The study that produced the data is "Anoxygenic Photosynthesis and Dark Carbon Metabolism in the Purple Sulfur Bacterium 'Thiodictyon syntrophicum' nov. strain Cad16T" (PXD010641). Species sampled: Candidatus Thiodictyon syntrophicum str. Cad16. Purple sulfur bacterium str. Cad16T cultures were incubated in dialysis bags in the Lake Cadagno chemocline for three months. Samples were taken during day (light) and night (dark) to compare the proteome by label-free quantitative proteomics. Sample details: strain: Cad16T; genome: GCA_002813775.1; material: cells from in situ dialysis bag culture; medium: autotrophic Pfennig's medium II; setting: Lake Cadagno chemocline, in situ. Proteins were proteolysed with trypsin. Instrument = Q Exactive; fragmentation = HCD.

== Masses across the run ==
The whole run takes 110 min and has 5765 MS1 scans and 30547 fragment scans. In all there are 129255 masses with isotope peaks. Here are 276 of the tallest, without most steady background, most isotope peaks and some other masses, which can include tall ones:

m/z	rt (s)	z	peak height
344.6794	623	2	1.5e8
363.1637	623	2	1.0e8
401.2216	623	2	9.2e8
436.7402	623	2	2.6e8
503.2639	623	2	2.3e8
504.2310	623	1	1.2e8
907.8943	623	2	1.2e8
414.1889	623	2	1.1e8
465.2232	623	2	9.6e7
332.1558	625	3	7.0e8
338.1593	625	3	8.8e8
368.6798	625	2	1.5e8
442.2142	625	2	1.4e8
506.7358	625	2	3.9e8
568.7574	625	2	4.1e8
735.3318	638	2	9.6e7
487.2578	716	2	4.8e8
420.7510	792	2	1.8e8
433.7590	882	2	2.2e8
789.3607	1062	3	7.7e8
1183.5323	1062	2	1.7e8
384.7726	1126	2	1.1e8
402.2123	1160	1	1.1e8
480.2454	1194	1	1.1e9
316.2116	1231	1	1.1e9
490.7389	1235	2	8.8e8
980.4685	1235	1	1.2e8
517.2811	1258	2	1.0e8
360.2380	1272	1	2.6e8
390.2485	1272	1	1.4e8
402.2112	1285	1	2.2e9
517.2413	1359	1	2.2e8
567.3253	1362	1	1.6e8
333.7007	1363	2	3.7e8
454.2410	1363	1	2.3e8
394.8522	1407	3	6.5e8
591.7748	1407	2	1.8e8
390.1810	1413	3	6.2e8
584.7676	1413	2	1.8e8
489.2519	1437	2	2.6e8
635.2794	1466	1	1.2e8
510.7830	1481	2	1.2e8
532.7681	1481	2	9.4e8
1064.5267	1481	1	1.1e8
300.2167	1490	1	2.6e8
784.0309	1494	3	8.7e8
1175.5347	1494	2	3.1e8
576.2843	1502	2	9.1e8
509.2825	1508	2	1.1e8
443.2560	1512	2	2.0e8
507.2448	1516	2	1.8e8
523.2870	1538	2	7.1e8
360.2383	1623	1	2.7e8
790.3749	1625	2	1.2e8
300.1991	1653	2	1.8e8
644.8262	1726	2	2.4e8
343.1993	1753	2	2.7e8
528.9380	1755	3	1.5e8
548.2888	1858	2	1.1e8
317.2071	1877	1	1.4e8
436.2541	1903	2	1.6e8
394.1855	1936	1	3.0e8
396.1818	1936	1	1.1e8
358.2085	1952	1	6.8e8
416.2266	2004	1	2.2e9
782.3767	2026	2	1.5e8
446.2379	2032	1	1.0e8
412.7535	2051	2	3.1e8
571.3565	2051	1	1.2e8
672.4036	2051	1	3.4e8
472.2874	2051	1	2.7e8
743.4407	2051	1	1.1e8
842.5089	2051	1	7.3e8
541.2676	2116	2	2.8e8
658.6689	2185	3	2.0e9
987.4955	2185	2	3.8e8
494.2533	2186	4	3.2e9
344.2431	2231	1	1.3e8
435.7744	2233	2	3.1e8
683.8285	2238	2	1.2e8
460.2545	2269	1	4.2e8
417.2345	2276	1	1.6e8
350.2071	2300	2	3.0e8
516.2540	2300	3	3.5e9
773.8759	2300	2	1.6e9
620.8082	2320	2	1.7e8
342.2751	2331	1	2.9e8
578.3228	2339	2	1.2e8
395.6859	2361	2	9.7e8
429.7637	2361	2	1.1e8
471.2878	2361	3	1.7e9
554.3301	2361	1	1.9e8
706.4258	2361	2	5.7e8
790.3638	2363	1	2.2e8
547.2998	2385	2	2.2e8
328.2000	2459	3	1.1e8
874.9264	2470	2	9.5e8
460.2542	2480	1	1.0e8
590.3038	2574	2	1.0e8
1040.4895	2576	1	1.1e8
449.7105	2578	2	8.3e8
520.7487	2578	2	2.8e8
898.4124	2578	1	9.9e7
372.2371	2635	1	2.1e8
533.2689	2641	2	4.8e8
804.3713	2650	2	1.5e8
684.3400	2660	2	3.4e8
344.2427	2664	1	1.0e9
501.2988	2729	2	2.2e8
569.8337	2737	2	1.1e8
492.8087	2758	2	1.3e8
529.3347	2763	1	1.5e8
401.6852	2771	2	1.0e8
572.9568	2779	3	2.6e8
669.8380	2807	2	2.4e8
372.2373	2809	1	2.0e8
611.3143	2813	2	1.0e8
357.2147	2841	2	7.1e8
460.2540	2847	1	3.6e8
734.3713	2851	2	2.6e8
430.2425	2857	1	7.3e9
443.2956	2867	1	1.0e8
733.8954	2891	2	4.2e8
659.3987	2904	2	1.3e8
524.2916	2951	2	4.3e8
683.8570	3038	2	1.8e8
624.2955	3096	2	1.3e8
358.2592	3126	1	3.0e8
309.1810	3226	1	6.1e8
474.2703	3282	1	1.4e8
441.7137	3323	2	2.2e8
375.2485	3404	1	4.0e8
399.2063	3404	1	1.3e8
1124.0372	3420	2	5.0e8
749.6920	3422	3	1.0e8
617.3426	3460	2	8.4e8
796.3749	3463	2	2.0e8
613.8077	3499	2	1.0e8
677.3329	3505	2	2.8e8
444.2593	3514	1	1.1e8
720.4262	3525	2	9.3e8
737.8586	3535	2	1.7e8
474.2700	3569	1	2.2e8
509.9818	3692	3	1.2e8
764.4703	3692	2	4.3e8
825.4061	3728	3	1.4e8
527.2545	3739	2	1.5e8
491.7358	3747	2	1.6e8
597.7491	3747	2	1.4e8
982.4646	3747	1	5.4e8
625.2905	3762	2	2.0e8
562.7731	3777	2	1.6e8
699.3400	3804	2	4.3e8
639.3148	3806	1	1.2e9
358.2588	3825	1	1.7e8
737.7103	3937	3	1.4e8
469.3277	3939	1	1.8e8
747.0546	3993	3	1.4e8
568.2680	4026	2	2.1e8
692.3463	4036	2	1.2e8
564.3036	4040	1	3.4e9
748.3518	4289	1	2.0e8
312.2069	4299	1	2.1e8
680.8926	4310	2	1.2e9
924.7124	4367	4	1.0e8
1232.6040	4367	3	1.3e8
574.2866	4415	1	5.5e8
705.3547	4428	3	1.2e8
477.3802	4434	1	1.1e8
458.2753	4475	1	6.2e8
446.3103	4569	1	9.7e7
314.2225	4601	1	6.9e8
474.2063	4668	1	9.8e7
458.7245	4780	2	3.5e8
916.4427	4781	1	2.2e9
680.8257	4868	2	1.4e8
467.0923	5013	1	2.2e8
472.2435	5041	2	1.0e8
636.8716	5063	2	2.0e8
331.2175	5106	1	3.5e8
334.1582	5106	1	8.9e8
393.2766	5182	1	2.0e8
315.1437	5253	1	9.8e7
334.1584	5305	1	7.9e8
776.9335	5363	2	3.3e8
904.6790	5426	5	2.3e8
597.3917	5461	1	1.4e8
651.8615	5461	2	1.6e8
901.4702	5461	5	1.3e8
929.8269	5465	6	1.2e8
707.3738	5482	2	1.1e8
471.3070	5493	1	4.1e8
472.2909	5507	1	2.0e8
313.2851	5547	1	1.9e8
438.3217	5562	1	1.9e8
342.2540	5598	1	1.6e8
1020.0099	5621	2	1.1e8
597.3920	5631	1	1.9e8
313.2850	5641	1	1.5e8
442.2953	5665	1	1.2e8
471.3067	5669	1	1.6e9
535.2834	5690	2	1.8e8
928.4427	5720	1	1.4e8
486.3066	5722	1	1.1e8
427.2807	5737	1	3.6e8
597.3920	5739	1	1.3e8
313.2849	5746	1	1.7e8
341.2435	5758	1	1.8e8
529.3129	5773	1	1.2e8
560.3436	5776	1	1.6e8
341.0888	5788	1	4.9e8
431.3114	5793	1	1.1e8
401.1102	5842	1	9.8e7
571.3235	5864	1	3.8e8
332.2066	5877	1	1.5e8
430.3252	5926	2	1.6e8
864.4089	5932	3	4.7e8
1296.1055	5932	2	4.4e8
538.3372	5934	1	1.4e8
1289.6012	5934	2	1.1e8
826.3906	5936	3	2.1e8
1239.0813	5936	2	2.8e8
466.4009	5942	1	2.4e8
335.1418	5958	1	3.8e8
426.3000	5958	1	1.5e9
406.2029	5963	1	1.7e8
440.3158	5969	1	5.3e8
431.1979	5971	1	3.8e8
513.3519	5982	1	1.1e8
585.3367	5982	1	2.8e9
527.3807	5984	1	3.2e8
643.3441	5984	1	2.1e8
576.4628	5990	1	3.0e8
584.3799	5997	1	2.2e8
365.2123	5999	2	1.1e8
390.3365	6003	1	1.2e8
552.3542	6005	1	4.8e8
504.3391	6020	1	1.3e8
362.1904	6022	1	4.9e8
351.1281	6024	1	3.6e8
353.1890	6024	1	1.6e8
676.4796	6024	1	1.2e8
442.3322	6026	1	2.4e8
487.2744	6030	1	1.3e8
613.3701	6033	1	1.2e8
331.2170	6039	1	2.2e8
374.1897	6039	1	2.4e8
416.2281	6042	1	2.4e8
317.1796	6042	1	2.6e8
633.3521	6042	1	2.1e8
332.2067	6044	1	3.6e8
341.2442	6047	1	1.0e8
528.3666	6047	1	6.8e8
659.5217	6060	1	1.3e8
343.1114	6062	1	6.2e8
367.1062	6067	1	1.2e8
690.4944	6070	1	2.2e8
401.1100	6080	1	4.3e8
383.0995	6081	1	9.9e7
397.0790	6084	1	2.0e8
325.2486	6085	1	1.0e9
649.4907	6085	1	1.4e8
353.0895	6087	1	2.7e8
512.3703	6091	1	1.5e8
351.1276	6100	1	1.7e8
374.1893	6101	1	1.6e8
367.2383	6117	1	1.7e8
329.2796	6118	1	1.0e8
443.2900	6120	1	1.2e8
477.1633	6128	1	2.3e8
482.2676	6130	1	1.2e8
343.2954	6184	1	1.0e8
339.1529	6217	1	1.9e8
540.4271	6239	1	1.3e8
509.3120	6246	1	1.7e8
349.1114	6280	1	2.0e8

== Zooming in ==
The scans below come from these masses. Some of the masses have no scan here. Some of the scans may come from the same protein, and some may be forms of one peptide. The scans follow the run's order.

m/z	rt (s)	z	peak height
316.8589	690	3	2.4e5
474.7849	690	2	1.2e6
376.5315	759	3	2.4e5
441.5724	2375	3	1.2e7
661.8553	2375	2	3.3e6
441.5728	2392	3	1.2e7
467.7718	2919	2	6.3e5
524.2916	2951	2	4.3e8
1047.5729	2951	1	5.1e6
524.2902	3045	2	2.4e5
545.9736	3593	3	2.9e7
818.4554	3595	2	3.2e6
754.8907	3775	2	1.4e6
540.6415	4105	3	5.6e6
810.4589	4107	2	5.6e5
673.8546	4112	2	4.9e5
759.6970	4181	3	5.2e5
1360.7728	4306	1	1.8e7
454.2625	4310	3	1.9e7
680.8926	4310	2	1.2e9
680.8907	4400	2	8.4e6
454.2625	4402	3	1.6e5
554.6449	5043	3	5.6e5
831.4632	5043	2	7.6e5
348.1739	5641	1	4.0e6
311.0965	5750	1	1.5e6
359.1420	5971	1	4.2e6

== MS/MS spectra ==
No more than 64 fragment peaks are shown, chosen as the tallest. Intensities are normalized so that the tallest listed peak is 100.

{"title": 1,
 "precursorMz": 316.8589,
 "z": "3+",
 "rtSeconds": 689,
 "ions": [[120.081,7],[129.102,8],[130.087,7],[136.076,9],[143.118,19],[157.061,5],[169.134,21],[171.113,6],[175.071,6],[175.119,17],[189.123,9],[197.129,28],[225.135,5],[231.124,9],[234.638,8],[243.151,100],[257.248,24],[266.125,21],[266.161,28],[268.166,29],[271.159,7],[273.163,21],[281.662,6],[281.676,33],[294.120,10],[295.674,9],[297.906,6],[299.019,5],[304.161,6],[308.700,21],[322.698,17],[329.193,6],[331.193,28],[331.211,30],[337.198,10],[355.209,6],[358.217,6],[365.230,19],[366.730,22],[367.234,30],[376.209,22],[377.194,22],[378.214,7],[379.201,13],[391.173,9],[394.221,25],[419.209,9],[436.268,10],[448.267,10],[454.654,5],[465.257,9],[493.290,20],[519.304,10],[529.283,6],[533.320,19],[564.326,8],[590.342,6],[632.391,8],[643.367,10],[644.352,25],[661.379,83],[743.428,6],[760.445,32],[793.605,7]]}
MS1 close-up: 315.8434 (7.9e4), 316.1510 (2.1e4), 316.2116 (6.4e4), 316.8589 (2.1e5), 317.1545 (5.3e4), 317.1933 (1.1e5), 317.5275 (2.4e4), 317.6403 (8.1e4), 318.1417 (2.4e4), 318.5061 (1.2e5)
Peak labels:
y2+	189.12
b2+	266.16
b3+	394.22
b5+	590.34
b5++	295.67
b6+	661.38
b6++	331.19
b7+	760.45
y2-H2O+	171.11
b3-H2O+	376.21
b3-NH3+	377.19
b6-H2O+	643.37
b6-NH3+	644.35
internal-PVA	268.17
internal-PVAV	367.23
Candidate: KHQPVAVVA
Estimated probability: 0.98
Runners-up: nothing close
Source protein: a variant or close relative of Light-harvesting protein (THSYN_30995, A0A2K8UII6, Candidatus Thiodictyon)

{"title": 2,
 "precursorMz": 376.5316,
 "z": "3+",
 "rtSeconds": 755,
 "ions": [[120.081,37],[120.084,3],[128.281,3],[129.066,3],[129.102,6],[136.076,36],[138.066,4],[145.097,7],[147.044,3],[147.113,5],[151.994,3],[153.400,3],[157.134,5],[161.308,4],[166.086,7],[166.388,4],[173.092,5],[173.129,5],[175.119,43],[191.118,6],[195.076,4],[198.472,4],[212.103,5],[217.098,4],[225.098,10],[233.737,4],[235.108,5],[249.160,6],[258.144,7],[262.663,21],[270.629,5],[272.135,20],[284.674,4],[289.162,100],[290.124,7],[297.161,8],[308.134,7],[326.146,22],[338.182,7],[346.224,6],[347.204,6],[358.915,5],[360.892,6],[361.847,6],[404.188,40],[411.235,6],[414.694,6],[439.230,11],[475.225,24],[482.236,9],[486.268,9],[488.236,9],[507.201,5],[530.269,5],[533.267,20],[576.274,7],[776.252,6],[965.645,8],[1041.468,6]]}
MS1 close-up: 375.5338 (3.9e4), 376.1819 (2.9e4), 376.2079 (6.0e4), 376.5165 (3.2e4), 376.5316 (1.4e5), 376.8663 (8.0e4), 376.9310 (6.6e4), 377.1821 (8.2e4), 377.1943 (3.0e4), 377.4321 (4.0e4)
Peak labels:
y1+	175.12
y2+	289.16
y3+	404.19
y4+	475.23
y5+	576.27
b3+	326.15
b4+	439.23
y2-NH3+	272.14
b3-H2O+	308.13
a4+	411.24
internal-TA-CO	145.10
internal-TA	173.09
internal-SH	225.10
internal-SHL	338.18
Candidate: TSHLLTADNR
Estimated probability: 0.99
Runners-up: nothing close
Source protein: Aminotransferase class V (THSYN_09070, A0A2K8U6Q1, Candidatus Thiodictyon)

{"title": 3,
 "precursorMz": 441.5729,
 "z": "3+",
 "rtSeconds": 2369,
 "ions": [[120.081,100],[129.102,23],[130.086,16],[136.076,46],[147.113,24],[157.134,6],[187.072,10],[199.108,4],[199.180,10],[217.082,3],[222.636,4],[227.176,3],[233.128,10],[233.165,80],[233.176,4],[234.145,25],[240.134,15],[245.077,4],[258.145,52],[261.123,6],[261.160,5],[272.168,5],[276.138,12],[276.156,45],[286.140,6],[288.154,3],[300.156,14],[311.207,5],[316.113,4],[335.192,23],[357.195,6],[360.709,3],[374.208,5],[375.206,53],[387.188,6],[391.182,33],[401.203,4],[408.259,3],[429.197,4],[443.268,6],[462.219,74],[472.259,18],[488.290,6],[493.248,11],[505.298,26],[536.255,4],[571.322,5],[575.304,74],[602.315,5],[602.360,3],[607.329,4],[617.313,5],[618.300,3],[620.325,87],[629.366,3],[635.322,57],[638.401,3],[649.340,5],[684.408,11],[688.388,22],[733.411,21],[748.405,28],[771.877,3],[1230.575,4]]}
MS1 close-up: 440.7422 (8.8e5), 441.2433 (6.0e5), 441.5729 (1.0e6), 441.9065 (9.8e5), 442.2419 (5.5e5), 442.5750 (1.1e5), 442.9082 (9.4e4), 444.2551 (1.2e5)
Peak labels:
y1+	147.11
y2+	276.16
y3+	391.18
y4+	462.22
y5+	575.30
y5++	288.15
y6+	688.39
b2+	276.14
b3+	375.21
b4+	472.26
b5+	635.32
b6+	748.41
y1-H2O+	129.10
y1-NH3+	130.09
y2-H2O+	258.15
b3-CH4SO+	311.21
b3-H2O+	357.20
b4-CH4SO+	408.26
b5-CH4SO+	571.32
b5-H2O+	617.31
b5-NH3+	618.30
b6-CH4SO+	684.41
a5+	607.33
internal-AD	187.07
internal-LL-CO	199.18
internal-DE-CO	217.08
internal-LL	227.18
internal-PY-CO	233.13
internal-DE	245.08
internal-PY	261.12
internal-LAD	300.16
internal-ADE	316.11
internal-PYL	374.21
internal-LADE	429.20
internal-KVPY	488.29
immonium Y	136.08
Candidate: M[Oxidation]KVPYLLADEK
Estimated probability: 0.99
Runners-up: nothing close
Source protein: a variant or close relative of Light-harvesting protein (THSYN_30995, A0A2K8UII6, Candidatus Thiodictyon)

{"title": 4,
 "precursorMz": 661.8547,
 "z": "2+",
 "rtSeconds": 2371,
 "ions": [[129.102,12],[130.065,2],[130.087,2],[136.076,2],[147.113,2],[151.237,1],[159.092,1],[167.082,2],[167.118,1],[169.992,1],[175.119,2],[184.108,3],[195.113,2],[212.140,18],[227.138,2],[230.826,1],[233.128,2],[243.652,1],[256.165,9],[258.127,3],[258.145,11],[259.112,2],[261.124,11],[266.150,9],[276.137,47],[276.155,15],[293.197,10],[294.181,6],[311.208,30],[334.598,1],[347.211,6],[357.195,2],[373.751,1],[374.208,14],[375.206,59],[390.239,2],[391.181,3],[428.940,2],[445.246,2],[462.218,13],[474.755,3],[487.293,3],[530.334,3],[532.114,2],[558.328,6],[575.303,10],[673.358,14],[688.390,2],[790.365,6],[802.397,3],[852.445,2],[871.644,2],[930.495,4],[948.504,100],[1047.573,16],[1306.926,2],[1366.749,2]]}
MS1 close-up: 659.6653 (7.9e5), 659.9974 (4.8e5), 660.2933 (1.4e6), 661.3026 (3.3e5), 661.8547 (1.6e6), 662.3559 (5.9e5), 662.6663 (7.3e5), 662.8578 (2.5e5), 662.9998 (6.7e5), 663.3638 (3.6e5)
Same neutral mass as scan 3, in a different charge state and at about the same time. The peaks in common include scan 3's b2+, b3+, y1+, y2+, y3+, y4+, y5+ and y6+.
Peak labels:
y1+	147.11
y2+	276.16
y3+	391.18
y4+	462.22
y5+	575.30
y6+	688.39
y8+	948.50
y8++	474.76
b2+	276.14
b3+	375.21
y1-H2O+	129.10
y1-NH3+	130.09
y2-H2O+	258.15
y8-H2O+	930.50
b2-CH4SO+	212.14
b2-H2O+	258.13
b2-NH3+	259.11
b3-CH4SO+	311.21
b3-H2O+	357.20
a3+	347.21
internal-PY-CO	233.13
internal-PY	261.12
internal-PYL	374.21
internal-YLL	390.24
internal-PYLL	487.29
internal-PYLLA	558.33
internal-PYLLAD	673.36
immonium Y	136.08
Candidate: M[Oxidation]KVPYLLADEK
Estimated probability: 0.99
Runners-up: nothing close
Source protein: a variant or close relative of Light-harvesting protein (THSYN_30995, A0A2K8UII6, Candidatus Thiodictyon)

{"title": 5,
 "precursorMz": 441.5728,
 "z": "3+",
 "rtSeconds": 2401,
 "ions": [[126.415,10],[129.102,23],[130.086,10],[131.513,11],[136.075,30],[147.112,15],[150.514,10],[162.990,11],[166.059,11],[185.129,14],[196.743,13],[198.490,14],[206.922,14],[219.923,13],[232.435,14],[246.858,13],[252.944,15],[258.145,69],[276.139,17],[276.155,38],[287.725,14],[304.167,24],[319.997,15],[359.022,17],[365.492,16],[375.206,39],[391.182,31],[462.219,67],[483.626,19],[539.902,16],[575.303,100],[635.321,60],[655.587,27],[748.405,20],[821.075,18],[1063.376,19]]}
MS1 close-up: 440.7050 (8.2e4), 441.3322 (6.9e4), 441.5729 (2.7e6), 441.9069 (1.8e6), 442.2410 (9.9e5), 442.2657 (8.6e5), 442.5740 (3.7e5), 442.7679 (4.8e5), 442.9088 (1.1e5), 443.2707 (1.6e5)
The same precursor as scan 3. Recurring here: that scan's b3+, b5+, b6+, y1+, y2+, y3+, y4+ and y5+.
Peak labels:
y1+	147.11
y2+	276.16
y3+	391.18
y4+	462.22
y5+	575.30
b2+	276.14
b3+	375.21
b5+	635.32
b6+	748.41
y1-H2O+	129.10
y1-NH3+	130.09
y2-H2O+	258.15
internal-LA	185.13
immonium Y	136.08
Candidate: M[Oxidation]KVPYLLADEK
Estimated probability: 0.99
Runners-up: nothing close
Source protein: a variant or close relative of Light-harvesting protein (THSYN_30995, A0A2K8UII6, Candidatus Thiodictyon)

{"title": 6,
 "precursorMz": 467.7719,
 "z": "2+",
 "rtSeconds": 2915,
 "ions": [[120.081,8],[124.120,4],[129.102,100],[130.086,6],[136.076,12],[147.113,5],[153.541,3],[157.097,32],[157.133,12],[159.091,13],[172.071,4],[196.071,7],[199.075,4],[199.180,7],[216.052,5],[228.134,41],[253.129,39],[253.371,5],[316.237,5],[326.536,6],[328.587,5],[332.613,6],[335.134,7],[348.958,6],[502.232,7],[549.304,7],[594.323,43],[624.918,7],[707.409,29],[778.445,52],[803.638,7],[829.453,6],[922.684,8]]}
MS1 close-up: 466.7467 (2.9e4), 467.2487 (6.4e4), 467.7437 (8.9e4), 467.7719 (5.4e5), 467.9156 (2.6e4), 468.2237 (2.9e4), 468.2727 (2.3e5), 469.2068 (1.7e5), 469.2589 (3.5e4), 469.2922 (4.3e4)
Peak labels:
y1+	147.11
y5+	594.32
y6+	707.41
y7+	778.45
b2+	157.10
b3+	228.13
y1-NH3+	130.09
a2+	129.10
internal-GN	172.07
internal-GNY	335.13
immonium Y	136.08
Candidate: GVALGNYLK
Estimated probability: 0.99
Runners-up: nothing close
Source protein: Aminotransferase class V (THSYN_09070, A0A2K8U6Q1, Candidatus Thiodictyon)

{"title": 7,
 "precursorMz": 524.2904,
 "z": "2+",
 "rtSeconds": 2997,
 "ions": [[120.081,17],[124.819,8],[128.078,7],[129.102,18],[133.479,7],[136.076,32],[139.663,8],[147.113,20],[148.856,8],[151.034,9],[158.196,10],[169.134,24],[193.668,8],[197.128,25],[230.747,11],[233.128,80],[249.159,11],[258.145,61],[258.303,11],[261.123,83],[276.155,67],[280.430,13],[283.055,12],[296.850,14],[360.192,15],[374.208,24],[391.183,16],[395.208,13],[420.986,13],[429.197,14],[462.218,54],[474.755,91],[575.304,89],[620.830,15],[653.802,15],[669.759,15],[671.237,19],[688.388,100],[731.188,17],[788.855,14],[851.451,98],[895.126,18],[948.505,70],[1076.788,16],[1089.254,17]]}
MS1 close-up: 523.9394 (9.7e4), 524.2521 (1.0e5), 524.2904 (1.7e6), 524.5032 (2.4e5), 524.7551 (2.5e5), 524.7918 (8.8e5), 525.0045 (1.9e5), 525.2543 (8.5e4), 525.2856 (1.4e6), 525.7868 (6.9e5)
Relative to scan 4, this peptide measures about 275.13 Da lighter. The peaks in common include that scan's y1+, y2+, y3+, y4+, y5+, y6+, y8+ and y8++.
Peak labels:
y1+	147.11
y2+	276.16
y3+	391.18
y4+	462.22
y5+	575.30
y6+	688.39
y7+	851.45
y8+	948.51
y8++	474.76
b2+	197.13
b3+	360.19
y1-H2O+	129.10
y2-H2O+	258.15
a2+	169.13
internal-PY-CO	233.13
internal-PY	261.12
internal-PYL	374.21
internal-LADE	429.20
immonium Y	136.08
Candidate: VPYLLADEK
Estimated probability: 0.99
Runners-up: nothing close
Source protein: a variant or close relative of Light-harvesting protein (THSYN_30995, A0A2K8UII6, Candidatus Thiodictyon)

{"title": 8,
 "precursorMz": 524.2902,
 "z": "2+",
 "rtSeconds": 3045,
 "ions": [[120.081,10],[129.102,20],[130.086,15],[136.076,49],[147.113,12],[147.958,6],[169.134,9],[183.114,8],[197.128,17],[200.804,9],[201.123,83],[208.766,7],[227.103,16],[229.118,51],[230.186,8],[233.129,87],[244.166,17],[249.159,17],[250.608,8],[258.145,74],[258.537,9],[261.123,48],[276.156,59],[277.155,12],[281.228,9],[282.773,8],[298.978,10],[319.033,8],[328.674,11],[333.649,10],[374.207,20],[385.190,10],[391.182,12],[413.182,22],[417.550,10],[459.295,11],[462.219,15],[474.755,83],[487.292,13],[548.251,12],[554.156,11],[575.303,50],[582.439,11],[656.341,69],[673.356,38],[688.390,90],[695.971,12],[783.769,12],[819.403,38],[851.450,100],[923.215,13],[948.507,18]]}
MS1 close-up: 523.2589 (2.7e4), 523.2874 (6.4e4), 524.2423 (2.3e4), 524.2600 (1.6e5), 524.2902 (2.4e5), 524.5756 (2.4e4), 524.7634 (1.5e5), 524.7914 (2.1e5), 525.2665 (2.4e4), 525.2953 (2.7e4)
Same precursor as scan 7. The peaks in common include scan 7's y2+, y3+, y4+, y5+, y6+, y7+, y8+ and y8++.
Peak labels:
y1+	147.11
y2+	276.16
y3+	391.18
y4+	462.22
y5+	575.30
y6+	688.39
y7+	851.45
y8+	948.51
y8++	474.76
b2+	197.13
y1-H2O+	129.10
y1-NH3+	130.09
y2-H2O+	258.15
a2+	169.13
internal-PY-CO	233.13
internal-YL-CO	249.16
internal-PY	261.12
internal-YL	277.16
internal-PYL	374.21
internal-PYLL	487.29
internal-PYLLAD	673.36
immonium Y	136.08
Candidate: VPYLLADEK
Estimated probability: 0.99
Runners-up: nothing close
Source protein: a variant or close relative of Light-harvesting protein (THSYN_30995, A0A2K8UII6, Candidatus Thiodictyon)

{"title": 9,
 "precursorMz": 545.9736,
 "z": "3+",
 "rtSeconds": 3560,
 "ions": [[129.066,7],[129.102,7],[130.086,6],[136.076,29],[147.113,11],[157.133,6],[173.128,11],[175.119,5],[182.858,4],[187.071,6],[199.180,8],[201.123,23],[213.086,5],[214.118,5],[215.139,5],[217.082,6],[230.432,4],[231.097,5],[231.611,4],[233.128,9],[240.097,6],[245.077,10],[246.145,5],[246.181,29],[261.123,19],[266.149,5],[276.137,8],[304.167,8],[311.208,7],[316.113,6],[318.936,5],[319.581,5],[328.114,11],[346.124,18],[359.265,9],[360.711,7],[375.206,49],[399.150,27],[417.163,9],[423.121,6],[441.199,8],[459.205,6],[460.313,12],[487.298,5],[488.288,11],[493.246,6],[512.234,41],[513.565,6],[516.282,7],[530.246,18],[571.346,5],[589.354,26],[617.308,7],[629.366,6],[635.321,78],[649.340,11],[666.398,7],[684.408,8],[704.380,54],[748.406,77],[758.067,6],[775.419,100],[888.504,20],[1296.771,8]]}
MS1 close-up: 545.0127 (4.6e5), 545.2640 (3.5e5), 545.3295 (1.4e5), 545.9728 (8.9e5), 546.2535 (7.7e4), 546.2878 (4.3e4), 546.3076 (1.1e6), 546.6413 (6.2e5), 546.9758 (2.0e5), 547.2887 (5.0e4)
Peak labels:
y1+	147.11
y2+	246.18
y3+	359.27
y4+	460.31
y5+	589.35
y6+	704.38
y7+	775.42
y8+	888.50
b2+	276.14
b3+	375.21
b5+	635.32
b6+	748.41
y1-H2O+	129.10
y1-NH3+	130.09
y5-H2O+	571.35
b3-CH4SO+	311.21
b5-H2O+	617.31
b6-CH4SO+	684.41
internal-AD	187.07
internal-ET-H2O	213.09
internal-TI	215.14
internal-DE-CO	217.08
internal-ET	231.10
internal-PY-CO	233.13
internal-DE	245.08
internal-PY	261.12
internal-ADE	316.11
internal-DET-H2O	328.11
internal-DET	346.12
internal-ADET	417.16
internal-DETI	459.21
internal-KVPY	488.29
immonium Y	136.08
Candidate: M[Oxidation]KVPYLLADETIVK
Estimated probability: 0.99
Runners-up: nothing close
Source protein: Light-harvesting protein (THSYN_30995, A0A2K8UII6, Candidatus Thiodictyon)

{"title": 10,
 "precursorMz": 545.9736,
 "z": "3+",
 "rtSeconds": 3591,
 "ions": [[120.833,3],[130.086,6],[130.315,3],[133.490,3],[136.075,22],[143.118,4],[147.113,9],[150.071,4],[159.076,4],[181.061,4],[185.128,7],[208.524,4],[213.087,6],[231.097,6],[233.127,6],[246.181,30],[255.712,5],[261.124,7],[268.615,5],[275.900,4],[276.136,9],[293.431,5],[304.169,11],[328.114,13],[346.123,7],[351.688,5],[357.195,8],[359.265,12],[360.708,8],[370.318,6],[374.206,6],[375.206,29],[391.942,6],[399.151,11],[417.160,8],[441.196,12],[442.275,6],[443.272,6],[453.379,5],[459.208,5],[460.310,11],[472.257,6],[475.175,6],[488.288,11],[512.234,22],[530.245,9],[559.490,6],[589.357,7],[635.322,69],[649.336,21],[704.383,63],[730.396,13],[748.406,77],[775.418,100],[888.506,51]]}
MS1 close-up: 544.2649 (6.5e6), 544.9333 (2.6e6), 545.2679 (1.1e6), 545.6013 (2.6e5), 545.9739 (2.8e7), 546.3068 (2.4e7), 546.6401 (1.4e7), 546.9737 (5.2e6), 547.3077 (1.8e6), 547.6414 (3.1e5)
The same precursor as scan 9. Recurring here: that scan's y1+, y2+, y3+, y4+, y5+, y6+, y7+ and y8+.
Peak labels:
y1+	147.11
y2+	246.18
y3+	359.27
y4+	460.31
y5+	589.36
y6+	704.38
y7+	775.42
y8+	888.51
b2+	276.14
b3+	375.21
b4+	472.26
b5+	635.32
b6+	748.41
y1-NH3+	130.09
b3-H2O+	357.20
b6-H2O+	730.40
internal-LA	185.13
internal-ET-H2O	213.09
internal-ET	231.10
internal-PY-CO	233.13
internal-PY	261.12
internal-DET-H2O	328.11
internal-DET	346.12
internal-PYL	374.21
internal-ADET	417.16
internal-DETI	459.21
internal-KVPY	488.29
immonium Y	136.08
Candidate: M[Oxidation]KVPYLLADETIVK
Estimated probability: 0.99
Runners-up: nothing close
Source protein: Light-harvesting protein (THSYN_30995, A0A2K8UII6, Candidatus Thiodictyon)

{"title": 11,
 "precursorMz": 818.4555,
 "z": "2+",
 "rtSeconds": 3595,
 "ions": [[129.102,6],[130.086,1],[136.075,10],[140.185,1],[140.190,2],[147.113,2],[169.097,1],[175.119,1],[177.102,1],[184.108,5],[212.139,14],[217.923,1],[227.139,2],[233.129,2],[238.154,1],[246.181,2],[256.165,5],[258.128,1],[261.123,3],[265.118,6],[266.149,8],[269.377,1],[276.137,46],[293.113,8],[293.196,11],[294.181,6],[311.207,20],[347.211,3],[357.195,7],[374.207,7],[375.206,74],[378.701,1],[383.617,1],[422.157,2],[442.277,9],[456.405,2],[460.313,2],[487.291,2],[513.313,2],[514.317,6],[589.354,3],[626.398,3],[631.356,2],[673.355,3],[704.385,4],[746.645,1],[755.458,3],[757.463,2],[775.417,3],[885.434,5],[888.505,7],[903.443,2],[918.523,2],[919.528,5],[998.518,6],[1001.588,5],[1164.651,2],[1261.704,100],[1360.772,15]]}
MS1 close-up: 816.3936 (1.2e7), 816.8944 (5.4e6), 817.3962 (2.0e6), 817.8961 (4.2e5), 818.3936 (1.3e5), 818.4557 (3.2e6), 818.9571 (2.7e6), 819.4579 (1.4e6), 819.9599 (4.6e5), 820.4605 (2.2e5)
The same neutral mass as scan 9, in a different charge state. The peaks in common include scan 9's b3+, y1+, y2+, y4+, y5+, y6+, y7+ and y8+.
Peak labels:
y1+	147.11
y2+	246.18
y4+	460.31
y5+	589.35
y6+	704.39
y7+	775.42
y8+	888.51
y9+	1001.59
y10+	1164.65
y11+	1261.70
y11++	631.36
y12+	1360.77
b2+	276.14
b3+	375.21
y1-H2O+	129.10
y1-NH3+	130.09
b2-CH4SO+	212.14
b2-H2O+	258.13
b3-CH4SO+	311.21
b3-H2O+	357.20
a3+	347.21
internal-PY-CO	233.13
internal-PY	261.12
internal-PYL	374.21
internal-PYLL	487.29
internal-PYLLAD	673.36
immonium Y	136.08
Candidate: M[Oxidation]KVPYLLADETIVK
Estimated probability: 0.99
Runners-up: nothing close
Source protein: Light-harvesting protein (THSYN_30995, A0A2K8UII6, Candidatus Thiodictyon)

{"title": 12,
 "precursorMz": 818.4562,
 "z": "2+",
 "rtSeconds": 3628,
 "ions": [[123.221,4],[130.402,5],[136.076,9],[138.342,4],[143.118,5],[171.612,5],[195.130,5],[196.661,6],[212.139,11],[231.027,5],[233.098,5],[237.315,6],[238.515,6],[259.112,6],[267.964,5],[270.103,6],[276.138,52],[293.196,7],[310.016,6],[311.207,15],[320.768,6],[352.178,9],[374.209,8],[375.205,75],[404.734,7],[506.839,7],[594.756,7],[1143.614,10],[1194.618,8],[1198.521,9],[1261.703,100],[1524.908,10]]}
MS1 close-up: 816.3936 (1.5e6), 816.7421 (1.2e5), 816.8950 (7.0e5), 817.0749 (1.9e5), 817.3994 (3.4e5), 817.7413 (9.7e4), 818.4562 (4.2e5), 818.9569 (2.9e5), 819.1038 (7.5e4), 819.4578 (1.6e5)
Same precursor as scan 11. Shared peaks include scan 11's b2+, b3+ and y11+.
Peak labels:
y11+	1261.70
b2+	276.14
b3+	375.21
b2-CH4SO+	212.14
b2-NH3+	259.11
b3-CH4SO+	311.21
internal-PYL	374.21
immonium Y	136.08
Candidate: M[Oxidation]KVPYLLADETIVK
Estimated probability: 0.60
Runners-up: anything else, 0.40
Source protein: Light-harvesting protein (THSYN_30995, A0A2K8UII6, Candidatus Thiodictyon), if the peptide is right

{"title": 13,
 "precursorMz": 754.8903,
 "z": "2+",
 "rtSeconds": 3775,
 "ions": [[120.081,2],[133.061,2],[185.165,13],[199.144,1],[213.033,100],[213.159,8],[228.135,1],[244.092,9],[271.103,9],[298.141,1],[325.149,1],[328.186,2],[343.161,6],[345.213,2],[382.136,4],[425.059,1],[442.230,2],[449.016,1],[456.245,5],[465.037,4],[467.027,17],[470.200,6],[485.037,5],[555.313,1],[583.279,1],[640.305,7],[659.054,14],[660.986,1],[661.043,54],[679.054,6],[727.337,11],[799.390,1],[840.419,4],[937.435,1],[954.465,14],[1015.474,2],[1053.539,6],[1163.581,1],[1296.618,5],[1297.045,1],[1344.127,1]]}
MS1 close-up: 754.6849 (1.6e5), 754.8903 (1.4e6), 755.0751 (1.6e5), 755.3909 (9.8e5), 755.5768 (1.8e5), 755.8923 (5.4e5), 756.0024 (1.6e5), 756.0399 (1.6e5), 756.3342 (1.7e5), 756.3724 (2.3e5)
Peak labels:
y2+	271.10
y4+	470.20
y5+	583.28
y6+	640.31
y7+	727.34
y8+	840.42
y9+	954.47
y10+	1053.54
y12+	1296.62
b2+	213.16
b3+	328.19
b4+	456.25
b5+	555.31
y3-NH3+	382.14
y9-NH3+	937.44
y11-H2O+	1163.58
a2+	185.17
internal-VDQ	343.16
internal-VDQV	442.23
Candidate: LVDQVNLSGLAQHD
Estimated probability: 0.99
Runners-up: nothing close
Source protein: Aminotransferase class V (THSYN_09070, A0A2K8U6Q1, Candidatus Thiodictyon)

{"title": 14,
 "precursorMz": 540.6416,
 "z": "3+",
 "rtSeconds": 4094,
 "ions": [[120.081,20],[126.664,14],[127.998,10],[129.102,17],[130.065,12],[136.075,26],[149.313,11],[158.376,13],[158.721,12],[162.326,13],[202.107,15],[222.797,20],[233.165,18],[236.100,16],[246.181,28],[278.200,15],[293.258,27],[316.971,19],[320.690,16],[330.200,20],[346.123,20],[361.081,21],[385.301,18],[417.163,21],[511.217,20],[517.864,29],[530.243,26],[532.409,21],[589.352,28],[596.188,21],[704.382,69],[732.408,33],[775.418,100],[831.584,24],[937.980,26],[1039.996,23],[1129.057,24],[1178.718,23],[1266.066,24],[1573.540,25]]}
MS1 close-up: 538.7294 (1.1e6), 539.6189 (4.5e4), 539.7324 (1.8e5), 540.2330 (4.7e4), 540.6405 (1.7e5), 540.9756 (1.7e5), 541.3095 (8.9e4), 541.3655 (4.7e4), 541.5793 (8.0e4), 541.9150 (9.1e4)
Compared with scan 11, the neutral mass is about 15.99 Da lighter. Shared peaks include scan 11's y2+, y5+, y6+ and y7+.
Peak labels:
y2+	246.18
y5+	589.35
y6+	704.38
y7+	775.42
b6+	732.41
y1-H2O+	129.10
internal-DET	346.12
internal-ADET	417.16
immonium Y	136.08
Candidate: MKVPYLLADETIVK
Estimated probability: 0.90
Runners-up: nothing close
Source protein: Light-harvesting protein (THSYN_30995, A0A2K8UII6, Candidatus Thiodictyon)

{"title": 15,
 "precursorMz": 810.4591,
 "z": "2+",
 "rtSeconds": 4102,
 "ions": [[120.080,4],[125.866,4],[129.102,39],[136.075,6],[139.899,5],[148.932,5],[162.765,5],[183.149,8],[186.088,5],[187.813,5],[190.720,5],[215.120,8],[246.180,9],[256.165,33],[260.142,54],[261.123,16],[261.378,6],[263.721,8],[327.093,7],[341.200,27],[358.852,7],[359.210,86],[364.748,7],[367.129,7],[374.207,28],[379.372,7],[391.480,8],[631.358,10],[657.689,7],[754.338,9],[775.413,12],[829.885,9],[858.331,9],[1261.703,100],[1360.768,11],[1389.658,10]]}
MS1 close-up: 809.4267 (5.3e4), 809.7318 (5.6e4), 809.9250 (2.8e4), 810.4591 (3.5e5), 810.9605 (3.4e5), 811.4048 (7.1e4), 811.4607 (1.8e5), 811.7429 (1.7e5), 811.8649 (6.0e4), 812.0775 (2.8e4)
Relative to scan 11, this peptide measures about 15.99 Da lighter. Recurring here: that scan's y2+, y7+, y11+, y11++ and y12+. Shifted by that mass: that scan's b2+ to 260.14, b3+ to 359.21.
Peak labels:
y2+	246.18
y7+	775.41
y11+	1261.70
y11++	631.36
y12+	1360.77
b2+	260.14
b3+	359.21
y1-H2O+	129.10
b3-H2O+	341.20
internal-PY	261.12
internal-PYL	374.21
immonium Y	136.08
Candidate: MKVPYLLADETIVK
Estimated probability: 0.90
Runners-up: nothing close
Source protein: Light-harvesting protein (THSYN_30995, A0A2K8UII6, Candidatus Thiodictyon)

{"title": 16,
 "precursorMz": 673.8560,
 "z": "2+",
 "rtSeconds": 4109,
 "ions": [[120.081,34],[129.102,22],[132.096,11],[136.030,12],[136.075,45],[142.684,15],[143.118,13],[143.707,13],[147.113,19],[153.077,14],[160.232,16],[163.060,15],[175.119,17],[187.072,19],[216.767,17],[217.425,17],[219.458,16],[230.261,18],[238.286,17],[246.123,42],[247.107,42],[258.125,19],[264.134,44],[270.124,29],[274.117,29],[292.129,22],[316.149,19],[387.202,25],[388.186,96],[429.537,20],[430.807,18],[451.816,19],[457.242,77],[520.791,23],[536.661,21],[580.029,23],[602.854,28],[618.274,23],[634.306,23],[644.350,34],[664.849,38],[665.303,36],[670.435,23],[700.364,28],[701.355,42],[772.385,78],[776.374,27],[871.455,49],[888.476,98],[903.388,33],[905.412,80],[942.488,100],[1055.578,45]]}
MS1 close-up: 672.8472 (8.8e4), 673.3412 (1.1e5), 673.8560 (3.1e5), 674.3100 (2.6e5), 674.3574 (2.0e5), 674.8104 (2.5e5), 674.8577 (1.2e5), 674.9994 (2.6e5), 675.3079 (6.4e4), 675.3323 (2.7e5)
Peak labels:
y1+	147.11
y3+	457.24
y6+	772.39
y7+	871.46
y8+	942.49
y9+	1055.58
b2+	292.13
y1-H2O+	129.10
b2-H2O+	274.12
b3-H2O+	387.20
b3-NH3+	388.19
a2+	264.13
precursor-H2O++	664.85
internal-VSE	316.15
immonium F	120.08
immonium Y	136.08
Candidate: QYLAVSEVFYK
Estimated probability: 0.95
Runners-up: nothing close
Source protein: Aminotransferase class V (THSYN_09070, A0A2K8U6Q1, Candidatus Thiodictyon)

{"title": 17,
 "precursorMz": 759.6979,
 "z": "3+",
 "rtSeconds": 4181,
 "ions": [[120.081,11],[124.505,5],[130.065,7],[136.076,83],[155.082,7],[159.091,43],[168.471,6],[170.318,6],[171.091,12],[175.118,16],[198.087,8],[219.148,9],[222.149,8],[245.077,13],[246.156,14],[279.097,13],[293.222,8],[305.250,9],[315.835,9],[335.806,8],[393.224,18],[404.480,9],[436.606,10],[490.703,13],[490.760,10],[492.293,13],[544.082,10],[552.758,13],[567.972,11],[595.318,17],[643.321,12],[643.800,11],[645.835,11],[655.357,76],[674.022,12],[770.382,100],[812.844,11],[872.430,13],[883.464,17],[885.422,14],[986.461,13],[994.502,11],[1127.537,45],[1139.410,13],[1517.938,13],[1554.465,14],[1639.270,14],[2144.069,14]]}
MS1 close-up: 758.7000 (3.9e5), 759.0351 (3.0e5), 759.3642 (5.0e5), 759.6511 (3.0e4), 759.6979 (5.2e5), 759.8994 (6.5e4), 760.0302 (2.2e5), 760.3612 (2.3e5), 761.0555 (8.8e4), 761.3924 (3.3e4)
Peak labels:
y1+	175.12
y2+	246.16
y3+	393.22
y4+	492.29
y5+	655.36
y6+	770.38
y7+	883.46
y9+	1127.54
b6+	595.32
b8+	872.43
b9+	986.46
y8-H2O+	994.50
internal-DE	245.08
internal-YD	279.10
immonium F	120.08
immonium Y	136.08
Candidate: ISTHGVYNNYDEIDYVFAR with an M+1 precursor
Estimated probability: 0.90
Runners-up: nothing close
Source protein: Aminotransferase class V (THSYN_09070, A0A2K8U6Q1, Candidatus Thiodictyon)

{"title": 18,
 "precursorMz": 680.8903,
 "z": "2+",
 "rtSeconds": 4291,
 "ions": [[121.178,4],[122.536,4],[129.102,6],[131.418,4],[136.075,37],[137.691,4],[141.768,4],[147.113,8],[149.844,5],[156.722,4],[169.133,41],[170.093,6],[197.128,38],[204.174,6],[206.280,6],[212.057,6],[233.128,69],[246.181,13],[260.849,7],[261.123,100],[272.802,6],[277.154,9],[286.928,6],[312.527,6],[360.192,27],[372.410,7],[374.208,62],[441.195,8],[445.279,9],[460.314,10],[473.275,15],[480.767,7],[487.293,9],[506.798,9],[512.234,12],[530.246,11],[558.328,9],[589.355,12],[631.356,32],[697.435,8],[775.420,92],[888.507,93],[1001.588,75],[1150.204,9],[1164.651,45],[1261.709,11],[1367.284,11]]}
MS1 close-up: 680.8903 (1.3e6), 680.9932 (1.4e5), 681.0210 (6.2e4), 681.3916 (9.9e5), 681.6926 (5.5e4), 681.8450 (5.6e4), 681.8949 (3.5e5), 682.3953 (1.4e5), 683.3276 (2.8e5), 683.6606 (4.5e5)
Against scan 14, this peptide measures about 259.14 Da lighter. The peaks in common include scan 14's y2+, y5+ and y7+. Moved by the same mass: scan 14's b6+ to 473.28 (b4+ here).
Peak labels:
y1+	147.11
y2+	246.18
y4+	460.31
y5+	589.36
y7+	775.42
y8+	888.51
y9+	1001.59
y10+	1164.65
y11+	1261.71
y11++	631.36
b2+	197.13
b3+	360.19
b4+	473.28
y1-H2O+	129.10
a2+	169.13
a4+	445.28
internal-PY-CO	233.13
internal-PY	261.12
internal-YL	277.15
internal-PYL	374.21
internal-PYLL	487.29
internal-PYLLA	558.33
immonium Y	136.08
Candidate: VPYLLADETIVK
Estimated probability: 0.99
Runners-up: nothing close
Source protein: Light-harvesting protein (THSYN_30995, A0A2K8UII6, Candidatus Thiodictyon)

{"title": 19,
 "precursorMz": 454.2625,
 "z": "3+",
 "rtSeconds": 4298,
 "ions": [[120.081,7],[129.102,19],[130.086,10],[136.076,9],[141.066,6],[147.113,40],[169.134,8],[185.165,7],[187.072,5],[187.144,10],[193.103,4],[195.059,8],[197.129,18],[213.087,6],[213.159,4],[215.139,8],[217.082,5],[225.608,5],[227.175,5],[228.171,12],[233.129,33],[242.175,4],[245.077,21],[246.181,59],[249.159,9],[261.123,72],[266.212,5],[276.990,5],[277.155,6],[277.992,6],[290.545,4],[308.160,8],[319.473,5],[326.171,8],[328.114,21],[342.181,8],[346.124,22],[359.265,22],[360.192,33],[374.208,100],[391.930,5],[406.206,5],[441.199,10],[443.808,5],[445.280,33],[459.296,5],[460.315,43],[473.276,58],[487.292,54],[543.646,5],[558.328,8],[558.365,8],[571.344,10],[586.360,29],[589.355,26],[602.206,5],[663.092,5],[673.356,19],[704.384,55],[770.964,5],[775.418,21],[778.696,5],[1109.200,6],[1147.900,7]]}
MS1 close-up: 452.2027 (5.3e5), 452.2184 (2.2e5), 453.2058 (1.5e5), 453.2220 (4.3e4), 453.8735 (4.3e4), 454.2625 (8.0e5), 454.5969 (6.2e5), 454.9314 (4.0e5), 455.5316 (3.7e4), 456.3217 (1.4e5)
The same neutral mass as scan 18, at another charge and at about the same time. Recurring here: that scan's b2+, b3+, b4+, y1+, y2+, y4+, y5+ and y7+.
Peak labels:
y1+	147.11
y2+	246.18
y3+	359.27
y4+	460.32
y5+	589.36
y6+	704.38
y7+	775.42
b2+	197.13
b3+	360.19
b4+	473.28
b5+	586.36
y1-H2O+	129.10
y1-NH3+	130.09
y2-H2O+	228.17
y5-H2O+	571.34
b3-H2O+	342.18
a2+	169.13
a4+	445.28
a5+	558.37
internal-IV-CO	185.17
internal-AD	187.07
internal-TI-CO	187.14
internal-IV	213.16
internal-TI	215.14
internal-DE-CO	217.08
internal-LL	227.18
internal-PY-CO	233.13
internal-DE	245.08
internal-YL-CO	249.16
internal-PY	261.12
internal-YL	277.16
internal-DET-H2O	328.11
internal-DET	346.12
internal-PYL	374.21
internal-PYLL	487.29
internal-PYLLA	558.33
internal-PYLLAD	673.36
immonium Y	136.08
Candidate: VPYLLADETIVK
Estimated probability: 0.99
Runners-up: nothing close
Source protein: Light-harvesting protein (THSYN_30995, A0A2K8UII6, Candidatus Thiodictyon)

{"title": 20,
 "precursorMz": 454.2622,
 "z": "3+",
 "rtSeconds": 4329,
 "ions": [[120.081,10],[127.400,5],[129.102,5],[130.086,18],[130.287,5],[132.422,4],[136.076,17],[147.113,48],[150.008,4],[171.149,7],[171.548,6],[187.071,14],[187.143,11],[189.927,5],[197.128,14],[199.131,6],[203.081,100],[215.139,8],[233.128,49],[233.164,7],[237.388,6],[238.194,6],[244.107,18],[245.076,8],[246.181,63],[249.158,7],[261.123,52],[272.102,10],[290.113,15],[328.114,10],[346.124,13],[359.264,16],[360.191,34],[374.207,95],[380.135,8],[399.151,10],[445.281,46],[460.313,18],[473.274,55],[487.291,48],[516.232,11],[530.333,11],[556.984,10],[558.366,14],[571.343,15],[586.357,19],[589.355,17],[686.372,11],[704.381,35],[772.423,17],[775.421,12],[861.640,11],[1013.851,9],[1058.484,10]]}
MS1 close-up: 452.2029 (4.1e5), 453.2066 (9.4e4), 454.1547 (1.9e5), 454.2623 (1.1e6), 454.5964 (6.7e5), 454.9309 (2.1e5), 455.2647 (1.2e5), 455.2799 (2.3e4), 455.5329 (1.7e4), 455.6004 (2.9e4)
The same precursor as scan 19. Shared peaks include scan 19's b5+, y1+, y2+, y3+, y4+, y5+, y6+ and y7+.
Peak labels:
y1+	147.11
y2+	246.18
y3+	359.26
y4+	460.31
y5+	589.36
y6+	704.38
y7+	775.42
b2+	197.13
b3+	360.19
b4+	473.27
b5+	586.36
b7+	772.42
y1-H2O+	129.10
y1-NH3+	130.09
y5-H2O+	571.34
y6-H2O+	686.37
a4+	445.28
a5+	558.37
internal-DET-H2O	328.11
internal-DET	346.12
internal-PYL	374.21
internal-PYLL	487.29
immonium Y	136.08
Candidate: VPYLLADETIVK
Estimated probability: 0.99
Runners-up: nothing close
Source protein: Light-harvesting protein (THSYN_30995, A0A2K8UII6, Candidatus Thiodictyon)

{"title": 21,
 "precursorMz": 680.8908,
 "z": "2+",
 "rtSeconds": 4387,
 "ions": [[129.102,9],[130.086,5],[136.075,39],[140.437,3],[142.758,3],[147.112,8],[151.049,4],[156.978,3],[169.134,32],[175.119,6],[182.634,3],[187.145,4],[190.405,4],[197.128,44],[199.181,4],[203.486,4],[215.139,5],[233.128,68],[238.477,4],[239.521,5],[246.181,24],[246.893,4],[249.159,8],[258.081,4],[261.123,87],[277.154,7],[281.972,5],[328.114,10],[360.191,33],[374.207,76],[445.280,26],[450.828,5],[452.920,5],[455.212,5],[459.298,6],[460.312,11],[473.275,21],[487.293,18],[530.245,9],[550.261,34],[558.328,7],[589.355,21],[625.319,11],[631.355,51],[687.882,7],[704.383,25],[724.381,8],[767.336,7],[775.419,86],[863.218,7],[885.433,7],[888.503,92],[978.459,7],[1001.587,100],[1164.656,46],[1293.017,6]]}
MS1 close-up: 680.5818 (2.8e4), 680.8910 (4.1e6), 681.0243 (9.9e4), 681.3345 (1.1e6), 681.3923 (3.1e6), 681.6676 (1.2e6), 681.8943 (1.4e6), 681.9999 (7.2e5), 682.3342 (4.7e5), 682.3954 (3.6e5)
The same precursor as scan 18, but 2 min later. The peaks in common include that scan's y2+, y4+, y5+, y7+, y8+, y9+, y10+ and y11++.
Peak labels:
y1+	147.11
y2+	246.18
y4+	460.31
y5+	589.36
y6+	704.38
y7+	775.42
y8+	888.50
y9+	1001.59
y10+	1164.66
y11++	631.36
b2+	197.13
b3+	360.19
b4+	473.28
y1-H2O+	129.10
y1-NH3+	130.09
a2+	169.13
a4+	445.28
internal-TI-CO	187.15
internal-TI	215.14
internal-PY-CO	233.13
internal-YL-CO	249.16
internal-PY	261.12
internal-YL	277.15
internal-PYL	374.21
internal-PYLL	487.29
internal-PYLLA	558.33
immonium Y	136.08
Candidate: VPYLLADETIVK
Estimated probability: 0.99
Runners-up: nothing close
Source protein: Light-harvesting protein (THSYN_30995, A0A2K8UII6, Candidatus Thiodictyon)

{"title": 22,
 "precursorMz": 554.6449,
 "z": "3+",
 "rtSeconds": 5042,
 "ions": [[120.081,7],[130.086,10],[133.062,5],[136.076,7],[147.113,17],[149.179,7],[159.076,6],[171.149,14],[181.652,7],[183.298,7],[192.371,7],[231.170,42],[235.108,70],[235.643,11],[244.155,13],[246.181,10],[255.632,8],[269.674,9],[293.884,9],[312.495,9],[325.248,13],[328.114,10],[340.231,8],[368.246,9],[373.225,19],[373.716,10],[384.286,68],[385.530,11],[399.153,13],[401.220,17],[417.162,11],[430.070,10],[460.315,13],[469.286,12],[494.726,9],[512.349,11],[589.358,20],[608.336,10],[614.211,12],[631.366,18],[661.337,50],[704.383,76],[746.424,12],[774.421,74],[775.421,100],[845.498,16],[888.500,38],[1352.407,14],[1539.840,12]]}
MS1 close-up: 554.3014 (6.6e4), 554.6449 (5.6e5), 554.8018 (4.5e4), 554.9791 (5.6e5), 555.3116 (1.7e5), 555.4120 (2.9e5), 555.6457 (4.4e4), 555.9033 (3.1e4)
Against scan 15, the neutral mass is about 42.01 Da heavier. Recurring here: scan 15's y2+ and y7+. Moved by the same mass: scan 15's b3+ to 401.22.
Peak labels:
y1+	147.11
y2+	246.18
y4+	460.32
y5+	589.36
y6+	704.38
y7+	775.42
y8+	888.50
b3+	401.22
b5+	661.34
b6+	774.42
y1-NH3+	130.09
a3+	373.23
a6+	746.42
internal-ADET	417.16
immonium Y	136.08
Candidate: [Acetyl]-MKVPYLLADETIVK
Estimated probability: 0.98
Runners-up: nothing close
Source protein: Light-harvesting protein (THSYN_30995, A0A2K8UII6, Candidatus Thiodictyon)

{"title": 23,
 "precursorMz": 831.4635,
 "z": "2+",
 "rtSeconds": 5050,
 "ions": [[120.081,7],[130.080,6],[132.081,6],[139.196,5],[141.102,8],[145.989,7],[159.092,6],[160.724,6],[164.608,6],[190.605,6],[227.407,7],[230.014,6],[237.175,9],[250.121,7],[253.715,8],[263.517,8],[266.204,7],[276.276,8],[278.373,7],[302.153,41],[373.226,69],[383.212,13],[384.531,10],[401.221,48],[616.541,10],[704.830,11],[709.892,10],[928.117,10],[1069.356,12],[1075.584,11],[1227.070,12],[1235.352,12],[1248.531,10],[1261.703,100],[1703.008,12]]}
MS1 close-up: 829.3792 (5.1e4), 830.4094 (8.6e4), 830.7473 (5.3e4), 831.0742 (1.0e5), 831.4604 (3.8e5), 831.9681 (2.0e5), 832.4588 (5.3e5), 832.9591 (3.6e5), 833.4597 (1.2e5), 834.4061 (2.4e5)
Compared with scan 15, the neutral mass is about 42.01 Da heavier. Shared peaks include that scan's y11+. Shifted by that mass: that scan's b2+ to 302.15, b3+ to 401.22.
Peak labels:
y11+	1261.70
b2+	302.15
b3+	401.22
b3-H2O+	383.21
a3+	373.23
Candidate: [Acetyl]-MKVPYLLADETIVK
Estimated probability: 0.60
Runners-up: anything else, 0.40
Source protein: Light-harvesting protein (THSYN_30995, A0A2K8UII6, Candidatus Thiodictyon), if the peptide is right

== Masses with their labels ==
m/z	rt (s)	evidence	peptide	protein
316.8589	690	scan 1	KHQPVAVVA	a variant or close relative of Light-harvesting protein (A0A2K8UII6)
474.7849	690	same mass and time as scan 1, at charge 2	KHQPVAVVA	a variant or close relative of Light-harvesting protein (A0A2K8UII6)
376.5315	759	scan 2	TSHLLTADNR	Aminotransferase class V (A0A2K8U6Q1)
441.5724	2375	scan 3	M[Oxidation]KVPYLLADEK	a variant or close relative of Light-harvesting protein (A0A2K8UII6)
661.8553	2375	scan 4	M[Oxidation]KVPYLLADEK	a variant or close relative of Light-harvesting protein (A0A2K8UII6)
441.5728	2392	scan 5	M[Oxidation]KVPYLLADEK	a variant or close relative of Light-harvesting protein (A0A2K8UII6)
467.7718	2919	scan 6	GVALGNYLK	Aminotransferase class V (A0A2K8U6Q1)
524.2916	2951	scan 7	VPYLLADEK	a variant or close relative of Light-harvesting protein (A0A2K8UII6)
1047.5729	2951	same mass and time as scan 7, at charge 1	VPYLLADEK	a variant or close relative of Light-harvesting protein (A0A2K8UII6)
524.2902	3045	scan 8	VPYLLADEK	a variant or close relative of Light-harvesting protein (A0A2K8UII6)
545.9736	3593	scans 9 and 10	M[Oxidation]KVPYLLADETIVK	Light-harvesting protein (A0A2K8UII6)
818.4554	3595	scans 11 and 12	M[Oxidation]KVPYLLADETIVK	Light-harvesting protein (A0A2K8UII6)
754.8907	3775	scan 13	LVDQVNLSGLAQHD	Aminotransferase class V (A0A2K8U6Q1)
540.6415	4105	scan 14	MKVPYLLADETIVK	Light-harvesting protein (A0A2K8UII6)
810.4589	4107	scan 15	MKVPYLLADETIVK	Light-harvesting protein (A0A2K8UII6)
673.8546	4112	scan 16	QYLAVSEVFYK	Aminotransferase class V (A0A2K8U6Q1)
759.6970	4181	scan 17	ISTHGVYNNYDEIDYVFAR with an M+1 precursor	Aminotransferase class V (A0A2K8U6Q1)
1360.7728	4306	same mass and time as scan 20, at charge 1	VPYLLADETIVK	Light-harvesting protein (A0A2K8UII6)
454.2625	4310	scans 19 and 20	VPYLLADETIVK	Light-harvesting protein (A0A2K8UII6)
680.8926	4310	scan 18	VPYLLADETIVK	Light-harvesting protein (A0A2K8UII6)
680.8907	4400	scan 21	VPYLLADETIVK	Light-harvesting protein (A0A2K8UII6)
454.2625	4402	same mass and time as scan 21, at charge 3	VPYLLADETIVK	Light-harvesting protein (A0A2K8UII6)
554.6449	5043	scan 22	[Acetyl]-MKVPYLLADETIVK	Light-harvesting protein (A0A2K8UII6)
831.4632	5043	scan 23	[Acetyl]-MKVPYLLADETIVK (uncertain)	Light-harvesting protein (A0A2K8UII6), if the peptide is right
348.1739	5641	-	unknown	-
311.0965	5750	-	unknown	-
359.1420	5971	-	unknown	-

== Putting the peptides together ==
- Scans 1, 3, 4, 5, 7, 8, 9, 10, 11, 14, 15, 18, 19, 20, 21 and 22: 5 peptides of Light-harvesting protein (THSYN_30995, A0A2K8UII6, Candidatus Thiodictyon) or of its close relatives. Scans 12 and 23 may belong here too.
- Scans 2, 6, 13, 16 and 17: 5 peptides of Aminotransferase class V (THSYN_09070, A0A2K8U6Q1, Candidatus Thiodictyon). These scans cover residues 236-246, 385-393, 464-473 and 478-510 of its 510 residues.